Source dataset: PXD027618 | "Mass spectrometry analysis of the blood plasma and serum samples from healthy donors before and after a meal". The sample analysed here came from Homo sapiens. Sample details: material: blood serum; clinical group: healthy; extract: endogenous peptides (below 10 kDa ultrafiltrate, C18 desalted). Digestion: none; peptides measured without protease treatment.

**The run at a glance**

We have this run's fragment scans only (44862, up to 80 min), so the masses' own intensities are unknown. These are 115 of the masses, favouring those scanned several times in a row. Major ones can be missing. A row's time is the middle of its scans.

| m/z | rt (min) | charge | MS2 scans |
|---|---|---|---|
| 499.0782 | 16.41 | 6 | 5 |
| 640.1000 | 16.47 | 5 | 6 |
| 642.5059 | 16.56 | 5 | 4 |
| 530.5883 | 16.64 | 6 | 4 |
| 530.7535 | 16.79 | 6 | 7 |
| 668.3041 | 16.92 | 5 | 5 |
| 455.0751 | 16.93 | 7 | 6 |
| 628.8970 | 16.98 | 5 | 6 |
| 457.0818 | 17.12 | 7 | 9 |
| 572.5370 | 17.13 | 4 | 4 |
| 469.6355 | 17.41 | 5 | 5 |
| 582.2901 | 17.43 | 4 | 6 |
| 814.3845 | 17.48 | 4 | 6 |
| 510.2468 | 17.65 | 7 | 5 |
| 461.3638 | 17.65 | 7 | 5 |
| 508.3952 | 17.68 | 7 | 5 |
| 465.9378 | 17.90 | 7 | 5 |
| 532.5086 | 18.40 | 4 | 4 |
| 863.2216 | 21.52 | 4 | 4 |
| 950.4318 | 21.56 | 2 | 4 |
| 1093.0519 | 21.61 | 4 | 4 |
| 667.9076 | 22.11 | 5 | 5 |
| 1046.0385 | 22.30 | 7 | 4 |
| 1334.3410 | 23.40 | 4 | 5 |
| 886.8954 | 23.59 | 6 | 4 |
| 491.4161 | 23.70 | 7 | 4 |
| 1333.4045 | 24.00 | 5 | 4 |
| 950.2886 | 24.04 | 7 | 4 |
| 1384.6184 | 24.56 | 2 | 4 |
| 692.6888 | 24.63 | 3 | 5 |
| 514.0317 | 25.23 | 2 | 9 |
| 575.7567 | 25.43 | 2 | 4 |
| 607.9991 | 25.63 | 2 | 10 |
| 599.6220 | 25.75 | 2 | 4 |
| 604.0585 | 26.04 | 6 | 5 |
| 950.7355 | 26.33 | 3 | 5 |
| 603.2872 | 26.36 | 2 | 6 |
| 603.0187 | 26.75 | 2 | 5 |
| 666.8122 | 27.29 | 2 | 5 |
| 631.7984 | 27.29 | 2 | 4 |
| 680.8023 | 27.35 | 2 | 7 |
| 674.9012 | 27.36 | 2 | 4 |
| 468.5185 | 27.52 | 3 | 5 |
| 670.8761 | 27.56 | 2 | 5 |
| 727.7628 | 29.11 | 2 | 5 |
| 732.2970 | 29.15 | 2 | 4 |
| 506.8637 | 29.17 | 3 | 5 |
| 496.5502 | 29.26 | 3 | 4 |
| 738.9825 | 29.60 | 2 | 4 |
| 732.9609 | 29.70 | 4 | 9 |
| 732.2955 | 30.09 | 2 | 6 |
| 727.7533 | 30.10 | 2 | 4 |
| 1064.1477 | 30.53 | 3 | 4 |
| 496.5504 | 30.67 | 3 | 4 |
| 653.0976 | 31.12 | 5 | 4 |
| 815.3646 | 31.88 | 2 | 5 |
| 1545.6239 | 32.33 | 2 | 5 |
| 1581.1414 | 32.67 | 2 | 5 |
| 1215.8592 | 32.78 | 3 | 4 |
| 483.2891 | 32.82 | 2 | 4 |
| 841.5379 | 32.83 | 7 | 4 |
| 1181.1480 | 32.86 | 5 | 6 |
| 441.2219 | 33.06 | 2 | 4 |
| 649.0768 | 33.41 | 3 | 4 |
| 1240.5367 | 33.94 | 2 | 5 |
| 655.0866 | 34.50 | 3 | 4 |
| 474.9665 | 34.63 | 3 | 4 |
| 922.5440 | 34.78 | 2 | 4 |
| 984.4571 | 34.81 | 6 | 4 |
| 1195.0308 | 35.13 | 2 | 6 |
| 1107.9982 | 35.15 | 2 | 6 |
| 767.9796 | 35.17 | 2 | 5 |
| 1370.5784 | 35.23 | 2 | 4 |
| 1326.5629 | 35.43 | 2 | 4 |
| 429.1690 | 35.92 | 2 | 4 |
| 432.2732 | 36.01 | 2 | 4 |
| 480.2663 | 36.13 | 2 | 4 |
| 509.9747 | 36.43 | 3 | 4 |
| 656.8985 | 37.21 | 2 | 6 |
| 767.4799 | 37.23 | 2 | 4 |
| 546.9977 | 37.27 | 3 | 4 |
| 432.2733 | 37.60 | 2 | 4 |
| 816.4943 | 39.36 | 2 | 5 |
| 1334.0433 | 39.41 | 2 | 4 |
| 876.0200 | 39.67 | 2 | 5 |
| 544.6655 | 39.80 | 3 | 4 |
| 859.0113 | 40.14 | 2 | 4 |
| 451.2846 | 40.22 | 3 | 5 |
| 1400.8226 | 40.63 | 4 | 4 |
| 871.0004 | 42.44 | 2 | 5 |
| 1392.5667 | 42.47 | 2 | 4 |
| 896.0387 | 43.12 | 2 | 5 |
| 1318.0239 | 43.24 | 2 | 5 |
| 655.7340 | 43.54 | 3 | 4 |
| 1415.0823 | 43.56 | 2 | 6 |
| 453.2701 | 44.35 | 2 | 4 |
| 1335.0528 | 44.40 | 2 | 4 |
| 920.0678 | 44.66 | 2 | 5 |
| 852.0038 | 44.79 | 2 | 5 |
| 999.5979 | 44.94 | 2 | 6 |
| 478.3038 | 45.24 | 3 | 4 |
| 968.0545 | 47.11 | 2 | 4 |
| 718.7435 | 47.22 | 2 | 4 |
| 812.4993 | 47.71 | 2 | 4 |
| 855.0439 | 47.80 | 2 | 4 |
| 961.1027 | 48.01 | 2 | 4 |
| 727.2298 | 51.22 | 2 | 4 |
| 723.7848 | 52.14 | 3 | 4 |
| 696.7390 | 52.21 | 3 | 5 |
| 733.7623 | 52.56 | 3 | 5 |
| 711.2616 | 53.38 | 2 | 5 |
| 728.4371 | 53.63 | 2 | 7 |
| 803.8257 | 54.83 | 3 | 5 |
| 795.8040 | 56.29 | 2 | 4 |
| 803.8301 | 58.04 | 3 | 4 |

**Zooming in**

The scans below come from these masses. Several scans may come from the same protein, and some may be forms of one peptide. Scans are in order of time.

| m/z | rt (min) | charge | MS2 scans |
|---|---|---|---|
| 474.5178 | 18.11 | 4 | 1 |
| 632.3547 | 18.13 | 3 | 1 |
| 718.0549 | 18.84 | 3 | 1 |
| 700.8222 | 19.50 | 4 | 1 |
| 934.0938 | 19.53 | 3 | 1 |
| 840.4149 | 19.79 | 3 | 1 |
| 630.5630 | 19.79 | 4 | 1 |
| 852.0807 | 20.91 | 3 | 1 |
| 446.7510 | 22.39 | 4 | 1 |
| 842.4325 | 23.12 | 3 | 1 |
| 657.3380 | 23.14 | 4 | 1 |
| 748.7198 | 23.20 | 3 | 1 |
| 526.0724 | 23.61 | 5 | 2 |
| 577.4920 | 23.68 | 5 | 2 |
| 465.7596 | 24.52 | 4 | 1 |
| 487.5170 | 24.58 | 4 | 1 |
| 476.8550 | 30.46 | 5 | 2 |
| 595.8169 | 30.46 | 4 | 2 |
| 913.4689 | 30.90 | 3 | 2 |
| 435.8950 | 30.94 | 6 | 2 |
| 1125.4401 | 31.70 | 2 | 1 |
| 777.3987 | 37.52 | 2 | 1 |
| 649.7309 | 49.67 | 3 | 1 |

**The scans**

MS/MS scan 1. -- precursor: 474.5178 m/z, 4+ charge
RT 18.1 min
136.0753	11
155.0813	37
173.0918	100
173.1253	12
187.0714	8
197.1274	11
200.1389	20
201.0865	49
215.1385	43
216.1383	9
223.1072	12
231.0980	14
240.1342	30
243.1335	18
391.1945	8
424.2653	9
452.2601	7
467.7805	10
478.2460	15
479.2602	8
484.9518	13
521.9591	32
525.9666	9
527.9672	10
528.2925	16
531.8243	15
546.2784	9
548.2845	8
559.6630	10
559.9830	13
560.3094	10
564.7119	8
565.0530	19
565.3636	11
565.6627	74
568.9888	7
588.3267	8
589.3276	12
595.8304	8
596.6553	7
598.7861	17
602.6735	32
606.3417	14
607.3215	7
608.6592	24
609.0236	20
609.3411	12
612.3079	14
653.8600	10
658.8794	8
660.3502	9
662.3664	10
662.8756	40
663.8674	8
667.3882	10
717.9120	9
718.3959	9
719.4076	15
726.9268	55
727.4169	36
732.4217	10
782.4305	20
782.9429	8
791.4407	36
Matched peaks:
ion	m/z
y4	478.2460
y5	606.3417
y7++	424.2653
y8++	467.7805
y9++	531.8243
y11++	662.8756
y12++	726.9268
y12+++	484.9518
y13++	791.4407
y13+++	527.9672
y14+++	565.6627
b2	201.0865
y2-H2O	231.0980
y5-H2O	588.3267
y5-NH3	589.3276
y11-H2O++	653.8600
y12-H2O++	717.9120
y13-H2O++	782.4305
y13-NH3++	782.9429
a2	173.0918
EI-CO internal	215.1385
EI internal	243.1335
KFD internal	391.1945
Peptide: AEIEKFDKSKLKKTET
P(correct): 99%

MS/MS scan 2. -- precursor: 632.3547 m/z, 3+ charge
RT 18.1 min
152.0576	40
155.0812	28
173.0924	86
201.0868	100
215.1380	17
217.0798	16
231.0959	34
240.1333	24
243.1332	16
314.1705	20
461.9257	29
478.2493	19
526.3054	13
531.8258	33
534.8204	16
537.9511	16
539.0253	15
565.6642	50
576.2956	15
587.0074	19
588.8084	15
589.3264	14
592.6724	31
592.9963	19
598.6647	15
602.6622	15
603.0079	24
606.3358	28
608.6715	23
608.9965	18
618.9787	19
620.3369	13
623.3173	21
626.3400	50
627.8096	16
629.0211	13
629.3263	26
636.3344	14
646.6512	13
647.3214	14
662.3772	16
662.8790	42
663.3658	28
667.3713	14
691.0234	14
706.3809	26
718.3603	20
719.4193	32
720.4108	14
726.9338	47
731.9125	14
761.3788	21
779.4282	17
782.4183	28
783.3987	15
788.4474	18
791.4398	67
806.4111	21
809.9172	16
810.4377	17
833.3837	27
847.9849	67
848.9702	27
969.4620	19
Same neutral mass as scan 1, at another charge and at about the same time. Shared peaks include scan 1's b2, y4, y5, y9++, y11++, y12++ and y13++.
Matched peaks:
ion	m/z
y4	478.2493
y5	606.3358
y6	719.4193
y9++	531.8258
y11++	662.8790
y12++	726.9338
y13++	791.4398
y14++	847.9849
y15+++	608.6715
b2	201.0868
b3	314.1705
b10++	588.8084
y2-H2O	231.0959
y5-NH3	589.3264
a2	173.0924
p-H2O+++	626.3400
EI-CO internal	215.1380
EI internal	243.1332
Peptide: AEIEKFDKSKLKKTET
P(correct): 99%

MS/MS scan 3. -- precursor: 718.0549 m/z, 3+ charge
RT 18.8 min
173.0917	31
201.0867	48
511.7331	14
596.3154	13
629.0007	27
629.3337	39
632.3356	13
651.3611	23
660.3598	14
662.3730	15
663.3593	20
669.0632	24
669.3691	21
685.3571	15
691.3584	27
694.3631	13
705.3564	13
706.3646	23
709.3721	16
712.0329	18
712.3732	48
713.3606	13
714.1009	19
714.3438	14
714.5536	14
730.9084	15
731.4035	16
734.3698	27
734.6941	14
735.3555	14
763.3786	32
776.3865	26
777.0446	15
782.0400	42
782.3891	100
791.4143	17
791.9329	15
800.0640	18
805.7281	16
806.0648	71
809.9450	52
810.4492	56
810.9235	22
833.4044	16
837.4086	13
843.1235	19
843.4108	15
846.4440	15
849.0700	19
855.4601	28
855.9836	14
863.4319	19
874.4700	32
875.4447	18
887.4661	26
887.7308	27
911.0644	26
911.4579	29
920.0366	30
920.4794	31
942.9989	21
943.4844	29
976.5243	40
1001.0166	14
Relative to scan 2, the neutral mass is about 257.10 Da heavier. The peaks in common include that scan's b2. Moved by the same mass, divided by the ion's charge: that scan's y4 to 735.3555 (y6 here), y5 to 863.4319 (y7 here), y6 to 976.5243 (y8 here), y11++ to 791.4143 (y13++ here).
Matched peaks:
ion	m/z
y6	735.3555
y7	863.4319
y8	976.5243
y13++	791.4143
y14++	855.4601
b2	201.0867
b7	833.4044
y11-H2O++	651.3611
y12-NH3++	709.3721
b8-H2O	943.4844
a2	173.0917
p-H2O+++	712.0329
p-NH3+++	712.3732
Peptide: AEIEKFDKSKLKKTETQE
P(correct): 90%

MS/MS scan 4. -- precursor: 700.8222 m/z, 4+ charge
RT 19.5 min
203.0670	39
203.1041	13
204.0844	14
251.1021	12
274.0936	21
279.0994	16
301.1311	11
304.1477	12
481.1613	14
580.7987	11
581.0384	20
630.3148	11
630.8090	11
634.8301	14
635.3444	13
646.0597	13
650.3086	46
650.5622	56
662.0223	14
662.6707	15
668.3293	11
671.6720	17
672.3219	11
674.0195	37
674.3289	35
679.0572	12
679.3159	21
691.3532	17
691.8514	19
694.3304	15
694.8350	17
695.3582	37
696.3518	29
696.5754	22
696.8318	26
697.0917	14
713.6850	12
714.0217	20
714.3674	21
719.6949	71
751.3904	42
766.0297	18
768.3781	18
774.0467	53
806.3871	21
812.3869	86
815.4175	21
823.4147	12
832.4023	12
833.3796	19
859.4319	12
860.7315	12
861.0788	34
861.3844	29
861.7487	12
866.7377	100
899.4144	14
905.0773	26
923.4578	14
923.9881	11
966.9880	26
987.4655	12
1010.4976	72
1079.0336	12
Matched peaks:
ion	m/z
y2	203.1041
y3	304.1477
y12++	694.8350
y13++	751.3904
y14++	815.4175
y16++	923.4578
y17++	966.9880
y18++	1010.4976
y19++	1079.0336
y19+++	719.6949
y20+++	774.0467
y21+++	812.3869
y22++++	650.3086
y23+++	905.0773
b2	203.0670
b4	481.1613
b22+++	866.7377
p-NH3++++	696.5754
DY-CO internal	251.1021
DY internal	279.0994
YH internal	301.1311
y22++++ isotope	650.5622
p-NH3++++ isotope	696.8318
Peptide: SDYDYHSSSEKLKERPSSREDTPS
P(correct): 99%

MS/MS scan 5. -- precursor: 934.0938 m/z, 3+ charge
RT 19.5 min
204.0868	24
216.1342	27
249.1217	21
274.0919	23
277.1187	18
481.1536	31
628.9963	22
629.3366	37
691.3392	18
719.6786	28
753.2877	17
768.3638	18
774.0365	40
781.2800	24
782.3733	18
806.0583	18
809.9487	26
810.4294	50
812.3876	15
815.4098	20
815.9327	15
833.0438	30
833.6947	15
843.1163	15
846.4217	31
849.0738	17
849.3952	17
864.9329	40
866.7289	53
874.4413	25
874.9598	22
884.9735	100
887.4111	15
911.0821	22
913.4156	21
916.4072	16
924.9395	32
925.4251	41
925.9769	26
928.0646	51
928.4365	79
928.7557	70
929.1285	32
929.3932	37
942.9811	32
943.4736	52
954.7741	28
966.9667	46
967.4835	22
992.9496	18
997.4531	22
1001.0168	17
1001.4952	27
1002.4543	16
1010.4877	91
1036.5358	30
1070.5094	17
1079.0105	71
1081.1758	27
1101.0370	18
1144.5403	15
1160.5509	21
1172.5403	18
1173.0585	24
Same neutral mass as scan 4, at another charge and at about the same time. Recurring here: scan 4's b4, y14++, y17++, y18++ and y19++.
Matched peaks:
ion	m/z
y14++	815.4098
y17++	966.9667
y18++	1010.4877
y19++	1079.0105
y20++	1160.5509
y22+++	866.7289
b4	481.1536
b6	781.2800
b15++	913.4156
y18-H2O++	1001.4952
y19-NH3++	1070.5094
p-H2O+++	928.0646
Peptide: SDYDYHSSSEKLKERPSSREDTPS
P(correct): 60%
Close rivals: other [40%]

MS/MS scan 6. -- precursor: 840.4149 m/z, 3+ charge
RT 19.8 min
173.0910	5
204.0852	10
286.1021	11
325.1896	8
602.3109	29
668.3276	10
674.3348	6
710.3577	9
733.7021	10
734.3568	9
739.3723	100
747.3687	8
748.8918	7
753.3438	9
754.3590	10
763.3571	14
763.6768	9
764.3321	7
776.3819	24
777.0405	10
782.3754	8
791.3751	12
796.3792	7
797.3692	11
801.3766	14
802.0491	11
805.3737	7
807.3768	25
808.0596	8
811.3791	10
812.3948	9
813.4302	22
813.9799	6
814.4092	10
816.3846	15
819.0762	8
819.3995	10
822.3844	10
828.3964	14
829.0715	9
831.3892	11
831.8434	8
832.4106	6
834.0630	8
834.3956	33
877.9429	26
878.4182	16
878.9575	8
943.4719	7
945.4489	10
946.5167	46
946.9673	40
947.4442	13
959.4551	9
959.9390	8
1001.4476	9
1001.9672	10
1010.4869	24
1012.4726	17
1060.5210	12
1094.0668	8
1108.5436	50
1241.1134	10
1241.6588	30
Matched peaks:
ion	m/z
y5	602.3109
y7	828.3964
y9	1012.4726
y13++	748.8918
y14++	813.4302
y15++	877.9429
y17++	1010.4869
y19++	1108.5436
y19+++	739.3723
b13++	754.3590
b17++	959.4551
y7-NH3	811.3791
y17-NH3++	1001.9672
b3-H2O	286.1021
p-H2O+++	834.3956
Peptide: SSEPVQHEESIRKPSPEPRAQM
P(correct): 90%

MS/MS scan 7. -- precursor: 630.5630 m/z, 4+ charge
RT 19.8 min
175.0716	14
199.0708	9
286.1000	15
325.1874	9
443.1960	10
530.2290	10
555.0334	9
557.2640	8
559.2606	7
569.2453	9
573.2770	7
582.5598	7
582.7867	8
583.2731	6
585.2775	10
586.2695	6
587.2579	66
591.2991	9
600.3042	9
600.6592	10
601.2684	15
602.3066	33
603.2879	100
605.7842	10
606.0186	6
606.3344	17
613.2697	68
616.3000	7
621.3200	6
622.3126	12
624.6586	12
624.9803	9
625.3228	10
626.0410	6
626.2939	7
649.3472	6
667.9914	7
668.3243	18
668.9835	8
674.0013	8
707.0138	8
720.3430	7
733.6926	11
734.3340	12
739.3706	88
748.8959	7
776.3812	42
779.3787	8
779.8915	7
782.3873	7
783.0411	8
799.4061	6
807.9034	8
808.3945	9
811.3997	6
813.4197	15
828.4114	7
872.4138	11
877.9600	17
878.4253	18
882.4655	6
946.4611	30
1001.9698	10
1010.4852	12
Same neutral mass as scan 6, in a different charge state and at about the same time. Recurring here: scan 6's y5, y7, y13++, y14++, y15++, y17++ and y19+++.
Matched peaks:
ion	m/z
y5	602.3066
y7	828.4114
y13++	748.8959
y14++	813.4197
y15++	877.9600
y16++	946.4611
y17++	1010.4852
y17+++	674.0013
y18+++	707.0138
y19+++	739.3706
y20+++	782.3873
y21+++	811.3997
b2	175.0716
y5-NH3	585.2775
y17-NH3++	1001.9698
b3-H2O	286.1000
p-NH3++++	626.2939
PVQ internal	325.1874
Peptide: SSEPVQHEESIRKPSPEPRAQM
P(correct): 90%

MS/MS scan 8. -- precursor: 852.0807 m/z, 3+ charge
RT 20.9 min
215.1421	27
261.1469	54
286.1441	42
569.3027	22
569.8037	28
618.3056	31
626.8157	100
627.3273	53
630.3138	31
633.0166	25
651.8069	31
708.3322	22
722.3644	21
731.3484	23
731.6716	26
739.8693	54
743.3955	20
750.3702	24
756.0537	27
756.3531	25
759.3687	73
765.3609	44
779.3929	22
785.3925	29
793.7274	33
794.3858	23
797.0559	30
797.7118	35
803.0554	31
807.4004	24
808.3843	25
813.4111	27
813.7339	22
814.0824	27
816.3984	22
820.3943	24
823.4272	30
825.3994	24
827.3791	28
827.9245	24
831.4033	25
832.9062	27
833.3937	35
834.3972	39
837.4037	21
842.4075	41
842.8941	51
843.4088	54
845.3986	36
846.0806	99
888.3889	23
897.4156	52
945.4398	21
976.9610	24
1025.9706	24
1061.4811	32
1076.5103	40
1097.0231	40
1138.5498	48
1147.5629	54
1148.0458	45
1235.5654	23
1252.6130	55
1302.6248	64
Matched peaks:
ion	m/z
y2	261.1469
y10	1076.5103
y12	1302.6248
y12++	651.8069
y22+++	813.7339
b10++	569.8037
b11	1252.6130
b11++	626.8157
b13++	739.8693
b15++	832.9062
b16++	897.4156
b18++	1025.9706
b20++	1097.0231
b21++	1147.5629
y7-H2O	743.3955
y18-H2O++	976.9610
b11-NH3++	618.3056
b13-NH3++	731.3484
b14-H2O++	759.3687
b21-H2O++	1138.5498
p-H2O+++	846.0806
Peptide: DSPKRPKEAENPEGEEKEAATLE
P(correct): 90%

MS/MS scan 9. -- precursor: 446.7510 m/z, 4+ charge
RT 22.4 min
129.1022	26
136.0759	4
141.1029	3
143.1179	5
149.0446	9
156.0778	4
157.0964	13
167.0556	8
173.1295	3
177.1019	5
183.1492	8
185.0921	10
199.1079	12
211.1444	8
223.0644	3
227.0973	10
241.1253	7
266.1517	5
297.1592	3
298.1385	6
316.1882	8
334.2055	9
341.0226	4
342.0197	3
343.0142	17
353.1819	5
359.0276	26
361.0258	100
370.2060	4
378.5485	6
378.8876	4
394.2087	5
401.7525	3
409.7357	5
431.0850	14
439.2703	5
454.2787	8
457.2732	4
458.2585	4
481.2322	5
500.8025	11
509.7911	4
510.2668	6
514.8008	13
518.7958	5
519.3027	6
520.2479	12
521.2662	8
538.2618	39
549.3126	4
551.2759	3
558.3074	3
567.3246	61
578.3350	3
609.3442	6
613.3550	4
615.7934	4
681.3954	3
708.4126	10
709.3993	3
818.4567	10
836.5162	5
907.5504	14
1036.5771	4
Matched peaks:
ion	m/z
y3	316.1882
y5	609.3442
y6	708.4126
y7	836.5162
y8	907.5504
y8++	454.2787
y9	1036.5771
y9++	518.7958
y10++	567.3246
y10+++	378.5485
b2	185.0921
b4	353.1819
b5	481.2322
b6	538.2618
y9-H2O++	509.7911
b6-H2O	520.2479
a2	157.0964
a6	510.2668
PPA internal	266.1517
PEA internal	298.1385
AQGI internal	370.2060
PPAQ internal	394.2087
Peptide: SPPAQGIPEAKVRHPLS
P(correct): 99%

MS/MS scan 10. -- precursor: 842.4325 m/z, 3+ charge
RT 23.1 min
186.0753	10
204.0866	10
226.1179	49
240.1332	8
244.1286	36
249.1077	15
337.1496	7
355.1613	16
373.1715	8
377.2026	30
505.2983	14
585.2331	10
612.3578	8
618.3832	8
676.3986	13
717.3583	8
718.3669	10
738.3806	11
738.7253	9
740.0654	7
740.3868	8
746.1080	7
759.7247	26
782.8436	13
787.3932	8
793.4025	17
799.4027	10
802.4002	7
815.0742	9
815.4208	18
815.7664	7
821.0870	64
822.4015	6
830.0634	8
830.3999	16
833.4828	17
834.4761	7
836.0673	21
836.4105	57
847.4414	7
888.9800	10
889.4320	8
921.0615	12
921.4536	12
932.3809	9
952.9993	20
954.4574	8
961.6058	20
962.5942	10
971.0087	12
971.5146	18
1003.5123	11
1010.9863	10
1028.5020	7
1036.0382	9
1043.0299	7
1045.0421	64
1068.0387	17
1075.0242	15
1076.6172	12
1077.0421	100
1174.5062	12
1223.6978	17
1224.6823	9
Matched peaks:
ion	m/z
y2	249.1077
y3	377.2026
y4	505.2983
y5	618.3832
y8	961.6058
y9	1076.6172
y10	1223.6978
y10++	612.3578
y11++	676.3986
y16++	971.0087
y18++	1077.0421
b3	373.1715
b8	932.3809
b10	1174.5062
b13++	782.8436
b16++	954.4574
b17++	1010.9863
y15-NH3++	888.9800
y18-H2O++	1068.0387
b3-H2O	355.1613
y16++ isotope	971.5146
Peptide: (ac)-SDKPDM(ox)AEIEKFDKSKLKKTE
P(correct): 98%

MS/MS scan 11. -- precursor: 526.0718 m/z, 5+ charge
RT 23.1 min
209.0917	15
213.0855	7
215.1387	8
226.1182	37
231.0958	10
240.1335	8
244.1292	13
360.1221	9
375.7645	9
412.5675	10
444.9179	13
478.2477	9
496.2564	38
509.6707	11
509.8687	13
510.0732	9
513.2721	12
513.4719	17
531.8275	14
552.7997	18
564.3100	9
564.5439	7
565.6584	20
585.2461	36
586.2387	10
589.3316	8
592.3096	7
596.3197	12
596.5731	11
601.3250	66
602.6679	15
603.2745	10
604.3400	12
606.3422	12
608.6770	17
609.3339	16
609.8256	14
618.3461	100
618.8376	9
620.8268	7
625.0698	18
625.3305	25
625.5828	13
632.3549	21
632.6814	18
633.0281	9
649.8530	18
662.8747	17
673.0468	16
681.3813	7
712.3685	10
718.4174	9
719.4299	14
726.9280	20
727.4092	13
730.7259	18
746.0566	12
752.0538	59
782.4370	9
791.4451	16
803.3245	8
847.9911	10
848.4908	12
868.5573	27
Compared with scan 10, the neutral mass is about 101.05 Da heavier. Moved by the same mass, divided by the ion's charge: that scan's y3 to 478.2477 (y4 here), y4 to 606.3422 (y5 here), y5 to 719.4299 (y6 here), y10++ to 662.8747 (y11++ here), y11++ to 726.9280 (y12++ here).
Matched peaks:
ion	m/z
y4	478.2477
y5	606.3422
y6	719.4299
y9++	531.8275
y10++	589.3316
y11++	662.8747
y12++	726.9280
y13++	791.4451
y14++	847.9911
y14+++	565.6584
y15+++	608.6770
y16+++	632.3549
y19+++	752.0538
b5	585.2461
b7	803.3245
y2-H2O	231.0958
y12-NH3++	718.4174
y13-H2O++	782.4370
p-CH4SO^5	513.2721
PDM(ox) internal	360.1221
p-CH4SO^5 isotope	513.4719
y14++ isotope	848.4908
Peptide: (ac)-SDKPDM(ox)AEIEKFDKSKLKKTET
P(correct): 99%

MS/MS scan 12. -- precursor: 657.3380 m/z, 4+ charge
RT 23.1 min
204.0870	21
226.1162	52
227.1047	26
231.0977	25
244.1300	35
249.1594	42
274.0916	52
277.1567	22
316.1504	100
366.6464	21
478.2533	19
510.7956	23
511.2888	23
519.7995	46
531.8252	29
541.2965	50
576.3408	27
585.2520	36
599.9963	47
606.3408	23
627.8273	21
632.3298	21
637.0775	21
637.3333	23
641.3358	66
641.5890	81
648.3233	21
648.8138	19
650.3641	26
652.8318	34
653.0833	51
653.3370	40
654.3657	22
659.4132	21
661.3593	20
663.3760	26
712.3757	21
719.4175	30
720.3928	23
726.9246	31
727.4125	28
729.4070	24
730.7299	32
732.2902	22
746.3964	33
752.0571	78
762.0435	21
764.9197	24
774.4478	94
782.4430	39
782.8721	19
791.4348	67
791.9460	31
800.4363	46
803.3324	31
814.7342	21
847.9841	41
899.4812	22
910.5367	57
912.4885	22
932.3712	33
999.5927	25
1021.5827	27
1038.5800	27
The same neutral mass as scan 11, at another charge and at about the same time. The peaks in common include that scan's y4, y5, y6, y9++, y12++, y13++, y14++ and y19+++.
Matched peaks:
ion	m/z
y4	478.2533
y5	606.3408
y6	719.4175
y9++	531.8252
y12++	726.9246
y13++	791.4348
y14++	847.9841
y19+++	752.0571
b5	585.2520
b6	732.2902
b6++	366.6464
b7	803.3324
b8	932.3712
y2-H2O	231.0977
y11-NH3++	654.3657
y13-H2O++	782.4430
b4-NH3++	227.1047
p-CH4SO++++	641.3358
p-H2O++++	652.8318
p-NH3++++	653.0833
p-CH4SO++++ isotope	641.5890
p-NH3++++ isotope	653.3370
Peptide: (ac)-SDKPDM(ox)AEIEKFDKSKLKKTET
P(correct): 98%

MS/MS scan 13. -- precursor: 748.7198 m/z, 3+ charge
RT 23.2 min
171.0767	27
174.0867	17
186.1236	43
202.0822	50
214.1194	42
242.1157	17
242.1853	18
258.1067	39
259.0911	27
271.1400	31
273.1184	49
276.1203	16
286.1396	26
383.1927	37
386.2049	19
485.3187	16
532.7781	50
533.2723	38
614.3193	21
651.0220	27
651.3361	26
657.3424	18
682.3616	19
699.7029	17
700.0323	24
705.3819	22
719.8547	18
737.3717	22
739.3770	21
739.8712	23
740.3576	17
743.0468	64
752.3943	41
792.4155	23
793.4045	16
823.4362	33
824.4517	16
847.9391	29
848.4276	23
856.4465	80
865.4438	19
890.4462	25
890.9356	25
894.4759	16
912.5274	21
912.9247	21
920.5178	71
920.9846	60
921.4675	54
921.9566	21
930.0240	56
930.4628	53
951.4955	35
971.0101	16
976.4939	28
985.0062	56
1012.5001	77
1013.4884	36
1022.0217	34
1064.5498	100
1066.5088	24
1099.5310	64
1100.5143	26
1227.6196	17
Matched peaks:
ion	m/z
y2	276.1203
y18++	1022.0217
b2	202.0822
b3	273.1184
b4	386.2049
b5	533.2723
b15++	792.4155
b16++	856.4465
b18++	985.0062
y2-H2O	258.1067
y2-NH3	259.0911
y9-H2O	1099.5310
y9-NH3	1100.5143
y16-NH3++	921.4675
b16-NH3++	847.9391
b18-NH3++	976.4939
a2	174.0867
p-NH3+++	743.0468
Peptide: NSAIFGGARPREEVVQKEQE
P(correct): 90%

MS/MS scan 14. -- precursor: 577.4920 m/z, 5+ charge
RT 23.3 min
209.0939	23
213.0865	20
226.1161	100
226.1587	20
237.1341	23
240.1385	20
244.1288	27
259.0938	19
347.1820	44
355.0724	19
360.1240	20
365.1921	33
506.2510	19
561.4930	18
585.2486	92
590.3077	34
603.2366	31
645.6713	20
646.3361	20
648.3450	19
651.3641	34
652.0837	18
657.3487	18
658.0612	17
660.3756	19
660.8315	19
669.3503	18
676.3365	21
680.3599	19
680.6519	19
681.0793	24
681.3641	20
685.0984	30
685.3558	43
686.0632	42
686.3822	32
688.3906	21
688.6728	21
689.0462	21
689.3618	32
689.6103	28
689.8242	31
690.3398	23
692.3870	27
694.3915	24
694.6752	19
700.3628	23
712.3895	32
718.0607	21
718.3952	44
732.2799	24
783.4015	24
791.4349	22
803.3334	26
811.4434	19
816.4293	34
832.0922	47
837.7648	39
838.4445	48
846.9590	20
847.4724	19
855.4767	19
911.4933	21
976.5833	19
Against scan 12, this peptide measures about 257.10 Da heavier. The peaks in common include that scan's b5, b6 and b7. Shifted by that mass, divided by the ion's charge: scan 12's y9++ to 660.3756 (y11++ here), y12++ to 855.4767 (y14++ here), y19+++ to 837.7648 (y21+++ here).
Matched peaks:
ion	m/z
y11++	660.3756
y13++	791.4349
y14++	855.4767
y16+++	651.3641
y18+++	718.0607
y21+++	837.7648
b5	585.2486
b6	732.2799
b7	803.3334
y2-NH3	259.0938
y14-NH3++	846.9590
y15-NH3++	911.4933
PDM(ox) internal	360.1240
y18+++ isotope	718.3952
Peptide: (ac)-SDKPDM(ox)AEIEKFDKSKLKKTETQE
P(correct): 90%

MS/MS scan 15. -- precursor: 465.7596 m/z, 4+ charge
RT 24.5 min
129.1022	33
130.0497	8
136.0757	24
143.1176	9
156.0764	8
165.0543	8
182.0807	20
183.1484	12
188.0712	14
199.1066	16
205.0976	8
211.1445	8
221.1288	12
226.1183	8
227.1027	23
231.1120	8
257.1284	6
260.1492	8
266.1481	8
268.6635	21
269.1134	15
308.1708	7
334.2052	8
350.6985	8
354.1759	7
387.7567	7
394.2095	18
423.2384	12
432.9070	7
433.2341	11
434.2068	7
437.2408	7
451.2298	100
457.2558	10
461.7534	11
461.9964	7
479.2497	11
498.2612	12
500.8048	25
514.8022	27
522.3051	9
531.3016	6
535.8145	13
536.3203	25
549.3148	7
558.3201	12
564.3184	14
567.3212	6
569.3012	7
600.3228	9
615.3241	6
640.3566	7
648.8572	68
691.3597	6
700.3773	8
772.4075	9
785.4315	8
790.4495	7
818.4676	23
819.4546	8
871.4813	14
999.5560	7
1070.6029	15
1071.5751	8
Matched peaks:
ion	m/z
y1	182.0807
y2	269.1134
y4	479.2497
y6	772.4075
y7	871.4813
y8	999.5560
y9	1070.6029
y9++	535.8145
y10++	600.3228
y11++	648.8572
y11+++	432.9070
b3	266.1481
b4	394.2095
b5	451.2298
b6	564.3184
b15+++	531.3016
b5-NH3	434.2068
b11-NH3	1071.5751
a6	536.3203
IP-CO internal	183.1484
PE-CO internal	199.1066
IP internal	211.1445
PE internal	227.1027
PAQG internal	354.1759
Y immonium	136.0757
Peptide: PPAQGIPEAKVRHPLSY
P(correct): 99%

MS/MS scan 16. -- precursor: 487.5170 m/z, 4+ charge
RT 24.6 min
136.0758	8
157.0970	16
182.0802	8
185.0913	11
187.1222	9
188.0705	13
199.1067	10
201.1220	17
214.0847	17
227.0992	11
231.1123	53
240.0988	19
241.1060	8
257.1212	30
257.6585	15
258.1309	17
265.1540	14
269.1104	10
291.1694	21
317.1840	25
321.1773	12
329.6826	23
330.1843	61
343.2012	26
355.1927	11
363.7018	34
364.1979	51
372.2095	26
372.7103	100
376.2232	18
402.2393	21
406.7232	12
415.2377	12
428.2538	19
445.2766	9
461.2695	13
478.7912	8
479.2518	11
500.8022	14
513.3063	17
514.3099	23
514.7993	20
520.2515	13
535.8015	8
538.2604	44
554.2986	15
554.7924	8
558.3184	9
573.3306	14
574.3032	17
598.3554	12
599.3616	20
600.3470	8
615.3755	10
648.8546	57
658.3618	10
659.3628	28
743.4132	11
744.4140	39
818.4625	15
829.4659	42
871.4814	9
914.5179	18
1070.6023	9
Relative to scan 15, the neutral mass is about 87.03 Da heavier. Shared peaks include scan 15's y1, y2, y4, y7, y9, y9++ and y11++. Moved by the same mass: that scan's b5 to 538.2604 (b6 here).
Matched peaks:
ion	m/z
y1	182.0802
y2	269.1104
y4	479.2518
y7	871.4814
y7+++	291.1694
y9	1070.6023
y9++	535.8015
y11++	648.8546
b2	185.0913
b6	538.2604
b6-H2O	520.2515
a2	157.0970
Y immonium	136.0758
Peptide: SPPAQGIPEAKVRHPLSY
P(correct): 90%

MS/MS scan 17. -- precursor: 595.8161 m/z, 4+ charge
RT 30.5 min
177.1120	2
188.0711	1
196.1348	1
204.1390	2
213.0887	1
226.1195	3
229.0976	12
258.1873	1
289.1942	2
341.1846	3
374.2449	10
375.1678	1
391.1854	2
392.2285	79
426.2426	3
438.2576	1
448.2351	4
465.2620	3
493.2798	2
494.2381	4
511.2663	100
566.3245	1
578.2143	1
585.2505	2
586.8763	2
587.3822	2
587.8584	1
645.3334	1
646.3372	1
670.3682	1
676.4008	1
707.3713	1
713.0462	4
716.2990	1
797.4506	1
Matched peaks:
ion	m/z
y11++	676.4008
y13++	797.4506
y18+++	713.0462
b3	341.1846
b2-H2O	226.1195
Peptide: DKPDMAEIEKFDKSKLKKTE
P(correct): 60%
Close rivals: other [40%]

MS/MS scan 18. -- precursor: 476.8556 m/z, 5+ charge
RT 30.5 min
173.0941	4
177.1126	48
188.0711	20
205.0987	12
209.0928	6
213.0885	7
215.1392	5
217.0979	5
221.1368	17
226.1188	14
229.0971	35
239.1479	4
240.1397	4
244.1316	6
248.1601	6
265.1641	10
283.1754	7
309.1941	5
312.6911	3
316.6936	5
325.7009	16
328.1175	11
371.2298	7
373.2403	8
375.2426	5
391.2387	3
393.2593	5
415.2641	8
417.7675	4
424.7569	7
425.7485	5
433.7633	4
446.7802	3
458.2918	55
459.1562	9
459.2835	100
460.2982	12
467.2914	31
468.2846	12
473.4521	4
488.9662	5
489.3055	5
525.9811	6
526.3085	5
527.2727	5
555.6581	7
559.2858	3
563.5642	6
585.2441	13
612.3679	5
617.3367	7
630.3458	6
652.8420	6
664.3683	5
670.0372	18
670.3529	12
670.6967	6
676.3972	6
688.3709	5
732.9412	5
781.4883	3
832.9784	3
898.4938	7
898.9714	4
Matched peaks:
ion	m/z
y2	248.1601
y11++	676.3972
y12++	732.9412
y12+++	488.9662
y14++	832.9784
y14+++	555.6581
y15++	898.4938
y17+++	670.0372
b5	585.2441
p-NH3^5	473.4521
y12+++ isotope	489.3055
Peptide: (ac)-SDKPDMAEIEKFDKSKLKKT
P(correct): 90%

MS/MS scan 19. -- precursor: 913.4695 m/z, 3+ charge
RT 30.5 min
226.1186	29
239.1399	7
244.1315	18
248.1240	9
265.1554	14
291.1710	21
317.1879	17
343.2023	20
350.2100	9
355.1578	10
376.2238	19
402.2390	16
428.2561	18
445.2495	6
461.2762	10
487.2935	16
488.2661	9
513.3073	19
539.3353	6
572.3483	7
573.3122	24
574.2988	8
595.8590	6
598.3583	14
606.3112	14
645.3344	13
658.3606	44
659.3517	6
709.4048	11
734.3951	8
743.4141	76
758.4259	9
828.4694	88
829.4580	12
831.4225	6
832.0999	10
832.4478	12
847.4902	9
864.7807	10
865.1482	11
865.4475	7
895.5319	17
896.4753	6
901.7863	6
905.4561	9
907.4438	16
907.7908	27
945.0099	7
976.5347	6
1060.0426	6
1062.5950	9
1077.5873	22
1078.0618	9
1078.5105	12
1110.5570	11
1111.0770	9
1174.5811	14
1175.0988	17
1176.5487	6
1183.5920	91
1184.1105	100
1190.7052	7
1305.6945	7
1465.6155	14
Matched peaks:
ion	m/z
y2	248.1240
y5	606.3112
y6	734.3951
y7	847.4902
y9	1062.5950
y10	1190.7052
y10++	595.8590
y16++	976.5347
y18++	1077.5873
y20-NH3++	1175.0988
b3-H2O	355.1578
p-NH3+++	907.7908
Peptide: (ac)-SDKPDMAEIEKFDKSKLKKTETQ
P(correct): 85%
Close rivals: other [15%]

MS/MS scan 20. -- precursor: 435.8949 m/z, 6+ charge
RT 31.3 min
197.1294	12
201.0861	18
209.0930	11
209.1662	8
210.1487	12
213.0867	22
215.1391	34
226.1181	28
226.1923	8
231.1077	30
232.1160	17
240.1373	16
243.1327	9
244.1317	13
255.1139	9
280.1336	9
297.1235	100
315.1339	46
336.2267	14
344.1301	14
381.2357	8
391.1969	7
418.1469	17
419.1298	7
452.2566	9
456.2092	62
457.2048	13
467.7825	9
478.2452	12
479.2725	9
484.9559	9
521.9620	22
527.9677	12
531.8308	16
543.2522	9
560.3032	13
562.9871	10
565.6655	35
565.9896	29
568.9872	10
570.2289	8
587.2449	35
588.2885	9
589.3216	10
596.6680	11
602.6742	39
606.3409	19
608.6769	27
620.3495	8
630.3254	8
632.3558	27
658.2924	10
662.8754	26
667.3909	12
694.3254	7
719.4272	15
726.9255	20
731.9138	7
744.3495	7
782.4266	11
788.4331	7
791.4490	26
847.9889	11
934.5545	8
Relative to scan 11, the neutral mass is about 16.00 Da lighter. The peaks in common include scan 11's y9++, y11++, y12++, y13++, y14++, y14+++, y15+++ and y16+++.
Matched peaks:
ion	m/z
y4	478.2452
y5	606.3409
y6	719.4272
y8	934.5545
y8++	467.7825
y9++	531.8308
y11++	662.8754
y12++	726.9255
y12+++	484.9559
y13++	791.4490
y13+++	527.9677
y14++	847.9889
y14+++	565.6655
y15+++	608.6769
y16+++	632.3558
y5-NH3	589.3216
PDM internal	344.1301
KFD internal	391.1969
DKPD internal	456.2092
Peptide: (ac)-SDKPDMAEIEKFDKSKLKKTET
P(correct): 95%

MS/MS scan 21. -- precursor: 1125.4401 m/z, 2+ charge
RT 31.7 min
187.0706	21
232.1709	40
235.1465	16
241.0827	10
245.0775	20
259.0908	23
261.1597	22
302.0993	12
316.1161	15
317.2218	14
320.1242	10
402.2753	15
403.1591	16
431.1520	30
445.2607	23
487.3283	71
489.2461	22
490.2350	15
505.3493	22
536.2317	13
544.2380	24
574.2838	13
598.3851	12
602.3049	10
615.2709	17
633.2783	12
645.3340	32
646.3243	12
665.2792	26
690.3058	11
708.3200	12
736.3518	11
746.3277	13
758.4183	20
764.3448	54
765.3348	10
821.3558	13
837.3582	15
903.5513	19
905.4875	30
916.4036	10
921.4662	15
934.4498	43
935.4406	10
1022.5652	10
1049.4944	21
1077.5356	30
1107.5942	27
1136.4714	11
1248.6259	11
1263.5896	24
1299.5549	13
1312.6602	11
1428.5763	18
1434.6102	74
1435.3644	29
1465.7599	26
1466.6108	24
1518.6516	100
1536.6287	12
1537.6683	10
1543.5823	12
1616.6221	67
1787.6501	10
Matched peaks:
ion	m/z
b4	536.2317
b5	665.2792
b6	764.3448
b7	821.3558
b8	934.4498
b9	1049.4944
b11	1299.5549
y2-H2O	259.0908
y3-H2O	316.1161
b6-H2O	746.3277
a6	736.3518
Peptide: KDYEEVGIDSYEDEDEGEE
P(correct): 90%

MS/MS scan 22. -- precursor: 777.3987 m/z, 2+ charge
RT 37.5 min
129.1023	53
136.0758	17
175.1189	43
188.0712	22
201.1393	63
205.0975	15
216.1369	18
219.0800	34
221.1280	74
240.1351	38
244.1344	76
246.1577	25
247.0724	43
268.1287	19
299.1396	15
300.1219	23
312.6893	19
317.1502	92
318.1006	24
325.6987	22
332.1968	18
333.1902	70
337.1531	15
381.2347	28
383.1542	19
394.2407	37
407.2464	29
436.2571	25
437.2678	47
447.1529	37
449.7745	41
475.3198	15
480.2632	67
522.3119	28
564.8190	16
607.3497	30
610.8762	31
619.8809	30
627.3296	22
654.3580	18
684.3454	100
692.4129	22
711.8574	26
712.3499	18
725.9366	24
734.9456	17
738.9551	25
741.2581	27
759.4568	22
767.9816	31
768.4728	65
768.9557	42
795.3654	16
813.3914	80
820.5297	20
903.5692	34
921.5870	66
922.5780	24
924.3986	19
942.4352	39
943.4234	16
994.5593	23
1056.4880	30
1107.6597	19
Matched peaks:
ion	m/z
y4	475.3198
y8	994.5593
y9	1107.6597
y11++	654.3580
b2	247.0724
b4	447.1529
b12++	711.8574
a2	219.0800
Peptide: DMAEIEKFDKSKL
P(correct): 90%

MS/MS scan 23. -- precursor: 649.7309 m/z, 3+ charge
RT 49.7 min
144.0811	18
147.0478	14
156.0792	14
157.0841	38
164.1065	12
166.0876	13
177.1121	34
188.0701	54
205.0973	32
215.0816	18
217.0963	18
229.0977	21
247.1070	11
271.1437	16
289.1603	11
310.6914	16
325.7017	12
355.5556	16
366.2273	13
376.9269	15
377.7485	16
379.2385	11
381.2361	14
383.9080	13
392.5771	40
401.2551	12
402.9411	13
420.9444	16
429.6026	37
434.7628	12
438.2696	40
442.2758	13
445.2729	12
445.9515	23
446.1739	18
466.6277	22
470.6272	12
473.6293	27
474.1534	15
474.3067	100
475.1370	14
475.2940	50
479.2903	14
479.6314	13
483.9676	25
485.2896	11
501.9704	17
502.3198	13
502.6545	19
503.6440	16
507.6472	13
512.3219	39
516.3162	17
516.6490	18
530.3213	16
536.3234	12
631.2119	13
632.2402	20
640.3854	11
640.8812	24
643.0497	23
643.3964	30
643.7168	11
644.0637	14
Matched peaks: none
Peptide: no reliable match

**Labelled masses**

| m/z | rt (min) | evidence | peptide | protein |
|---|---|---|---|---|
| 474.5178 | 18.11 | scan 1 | AEIEKFDKSKLKKTET | TMSB4X (or a close relative) |
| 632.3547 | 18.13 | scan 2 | AEIEKFDKSKLKKTET | TMSB4X (or a close relative) |
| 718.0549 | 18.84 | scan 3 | AEIEKFDKSKLKKTETQE | TMSB4X (or a close relative) |
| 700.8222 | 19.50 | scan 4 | SDYDYHSSSEKLKERPSSREDTPS | TJP2 |
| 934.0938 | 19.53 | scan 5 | SDYDYHSSSEKLKERPSSREDTPS (uncertain) | TJP2, if the peptide is right |
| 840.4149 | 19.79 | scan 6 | SSEPVQHEESIRKPSPEPRAQM | TJP2 |
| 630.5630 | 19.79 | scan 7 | SSEPVQHEESIRKPSPEPRAQM | TJP2 |
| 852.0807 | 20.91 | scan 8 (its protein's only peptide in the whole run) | DSPKRPKEAENPEGEEKEAATLE | HDGF (rests on one peptide) |
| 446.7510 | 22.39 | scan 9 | SPPAQGIPEAKVRHPLS | VSIR |
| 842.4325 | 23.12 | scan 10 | (ac)-SDKPDM(ox)AEIEKFDKSKLKKTE | TMSB4X |
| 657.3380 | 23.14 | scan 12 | (ac)-SDKPDM(ox)AEIEKFDKSKLKKTET | TMSB4X |
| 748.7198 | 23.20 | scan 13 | NSAIFGGARPREEVVQKEQE | EIF4H |
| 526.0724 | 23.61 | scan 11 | (ac)-SDKPDM(ox)AEIEKFDKSKLKKTET | TMSB4X |
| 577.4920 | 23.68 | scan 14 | (ac)-SDKPDM(ox)AEIEKFDKSKLKKTETQE | TMSB4X |
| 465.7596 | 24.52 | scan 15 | PPAQGIPEAKVRHPLSY | VSIR |
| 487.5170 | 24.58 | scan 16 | SPPAQGIPEAKVRHPLSY | VSIR |
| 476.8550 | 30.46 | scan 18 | (ac)-SDKPDMAEIEKFDKSKLKKT | TMSB4X |
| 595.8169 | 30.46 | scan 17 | DKPDMAEIEKFDKSKLKKTE (uncertain) | TMSB4X, if the peptide is right |
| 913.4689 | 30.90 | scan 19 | (ac)-SDKPDMAEIEKFDKSKLKKTETQ | TMSB4X |
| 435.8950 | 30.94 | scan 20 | (ac)-SDKPDMAEIEKFDKSKLKKTET | TMSB4X |
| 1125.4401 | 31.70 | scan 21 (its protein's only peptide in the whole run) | KDYEEVGIDSYEDEDEGEE | TUBA4A (rests on one peptide) |
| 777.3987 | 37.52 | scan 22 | DMAEIEKFDKSKL | TMSB4X |
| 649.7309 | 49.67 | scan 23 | no label | - |

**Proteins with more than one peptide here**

- Scans 1, 2, 3, 10, 11, 12, 14, 18, 19, 20 and 22: 8 peptides of Thymosin beta-4 (TMSB4X, P62328). These scans cover residues 2-25 of its 44 residues. 2 of the peptides could also come from a close relative. Scan 17 may belong here too.
- Scans 4, 6 and 7: 2 peptides of Tight junction protein 2 (TJP2, Q9UDY2). These scans cover residues 424-447 and 952-973 of its 1190 residues. Scan 5 may belong here too.
- Scans 9, 15 and 16: 3 peptides of V-type immunoglobulin domain-containing suppressor of T-cell activation (VSIR, Q9H7M9). These scans cover residues 248-265 of its 311 residues.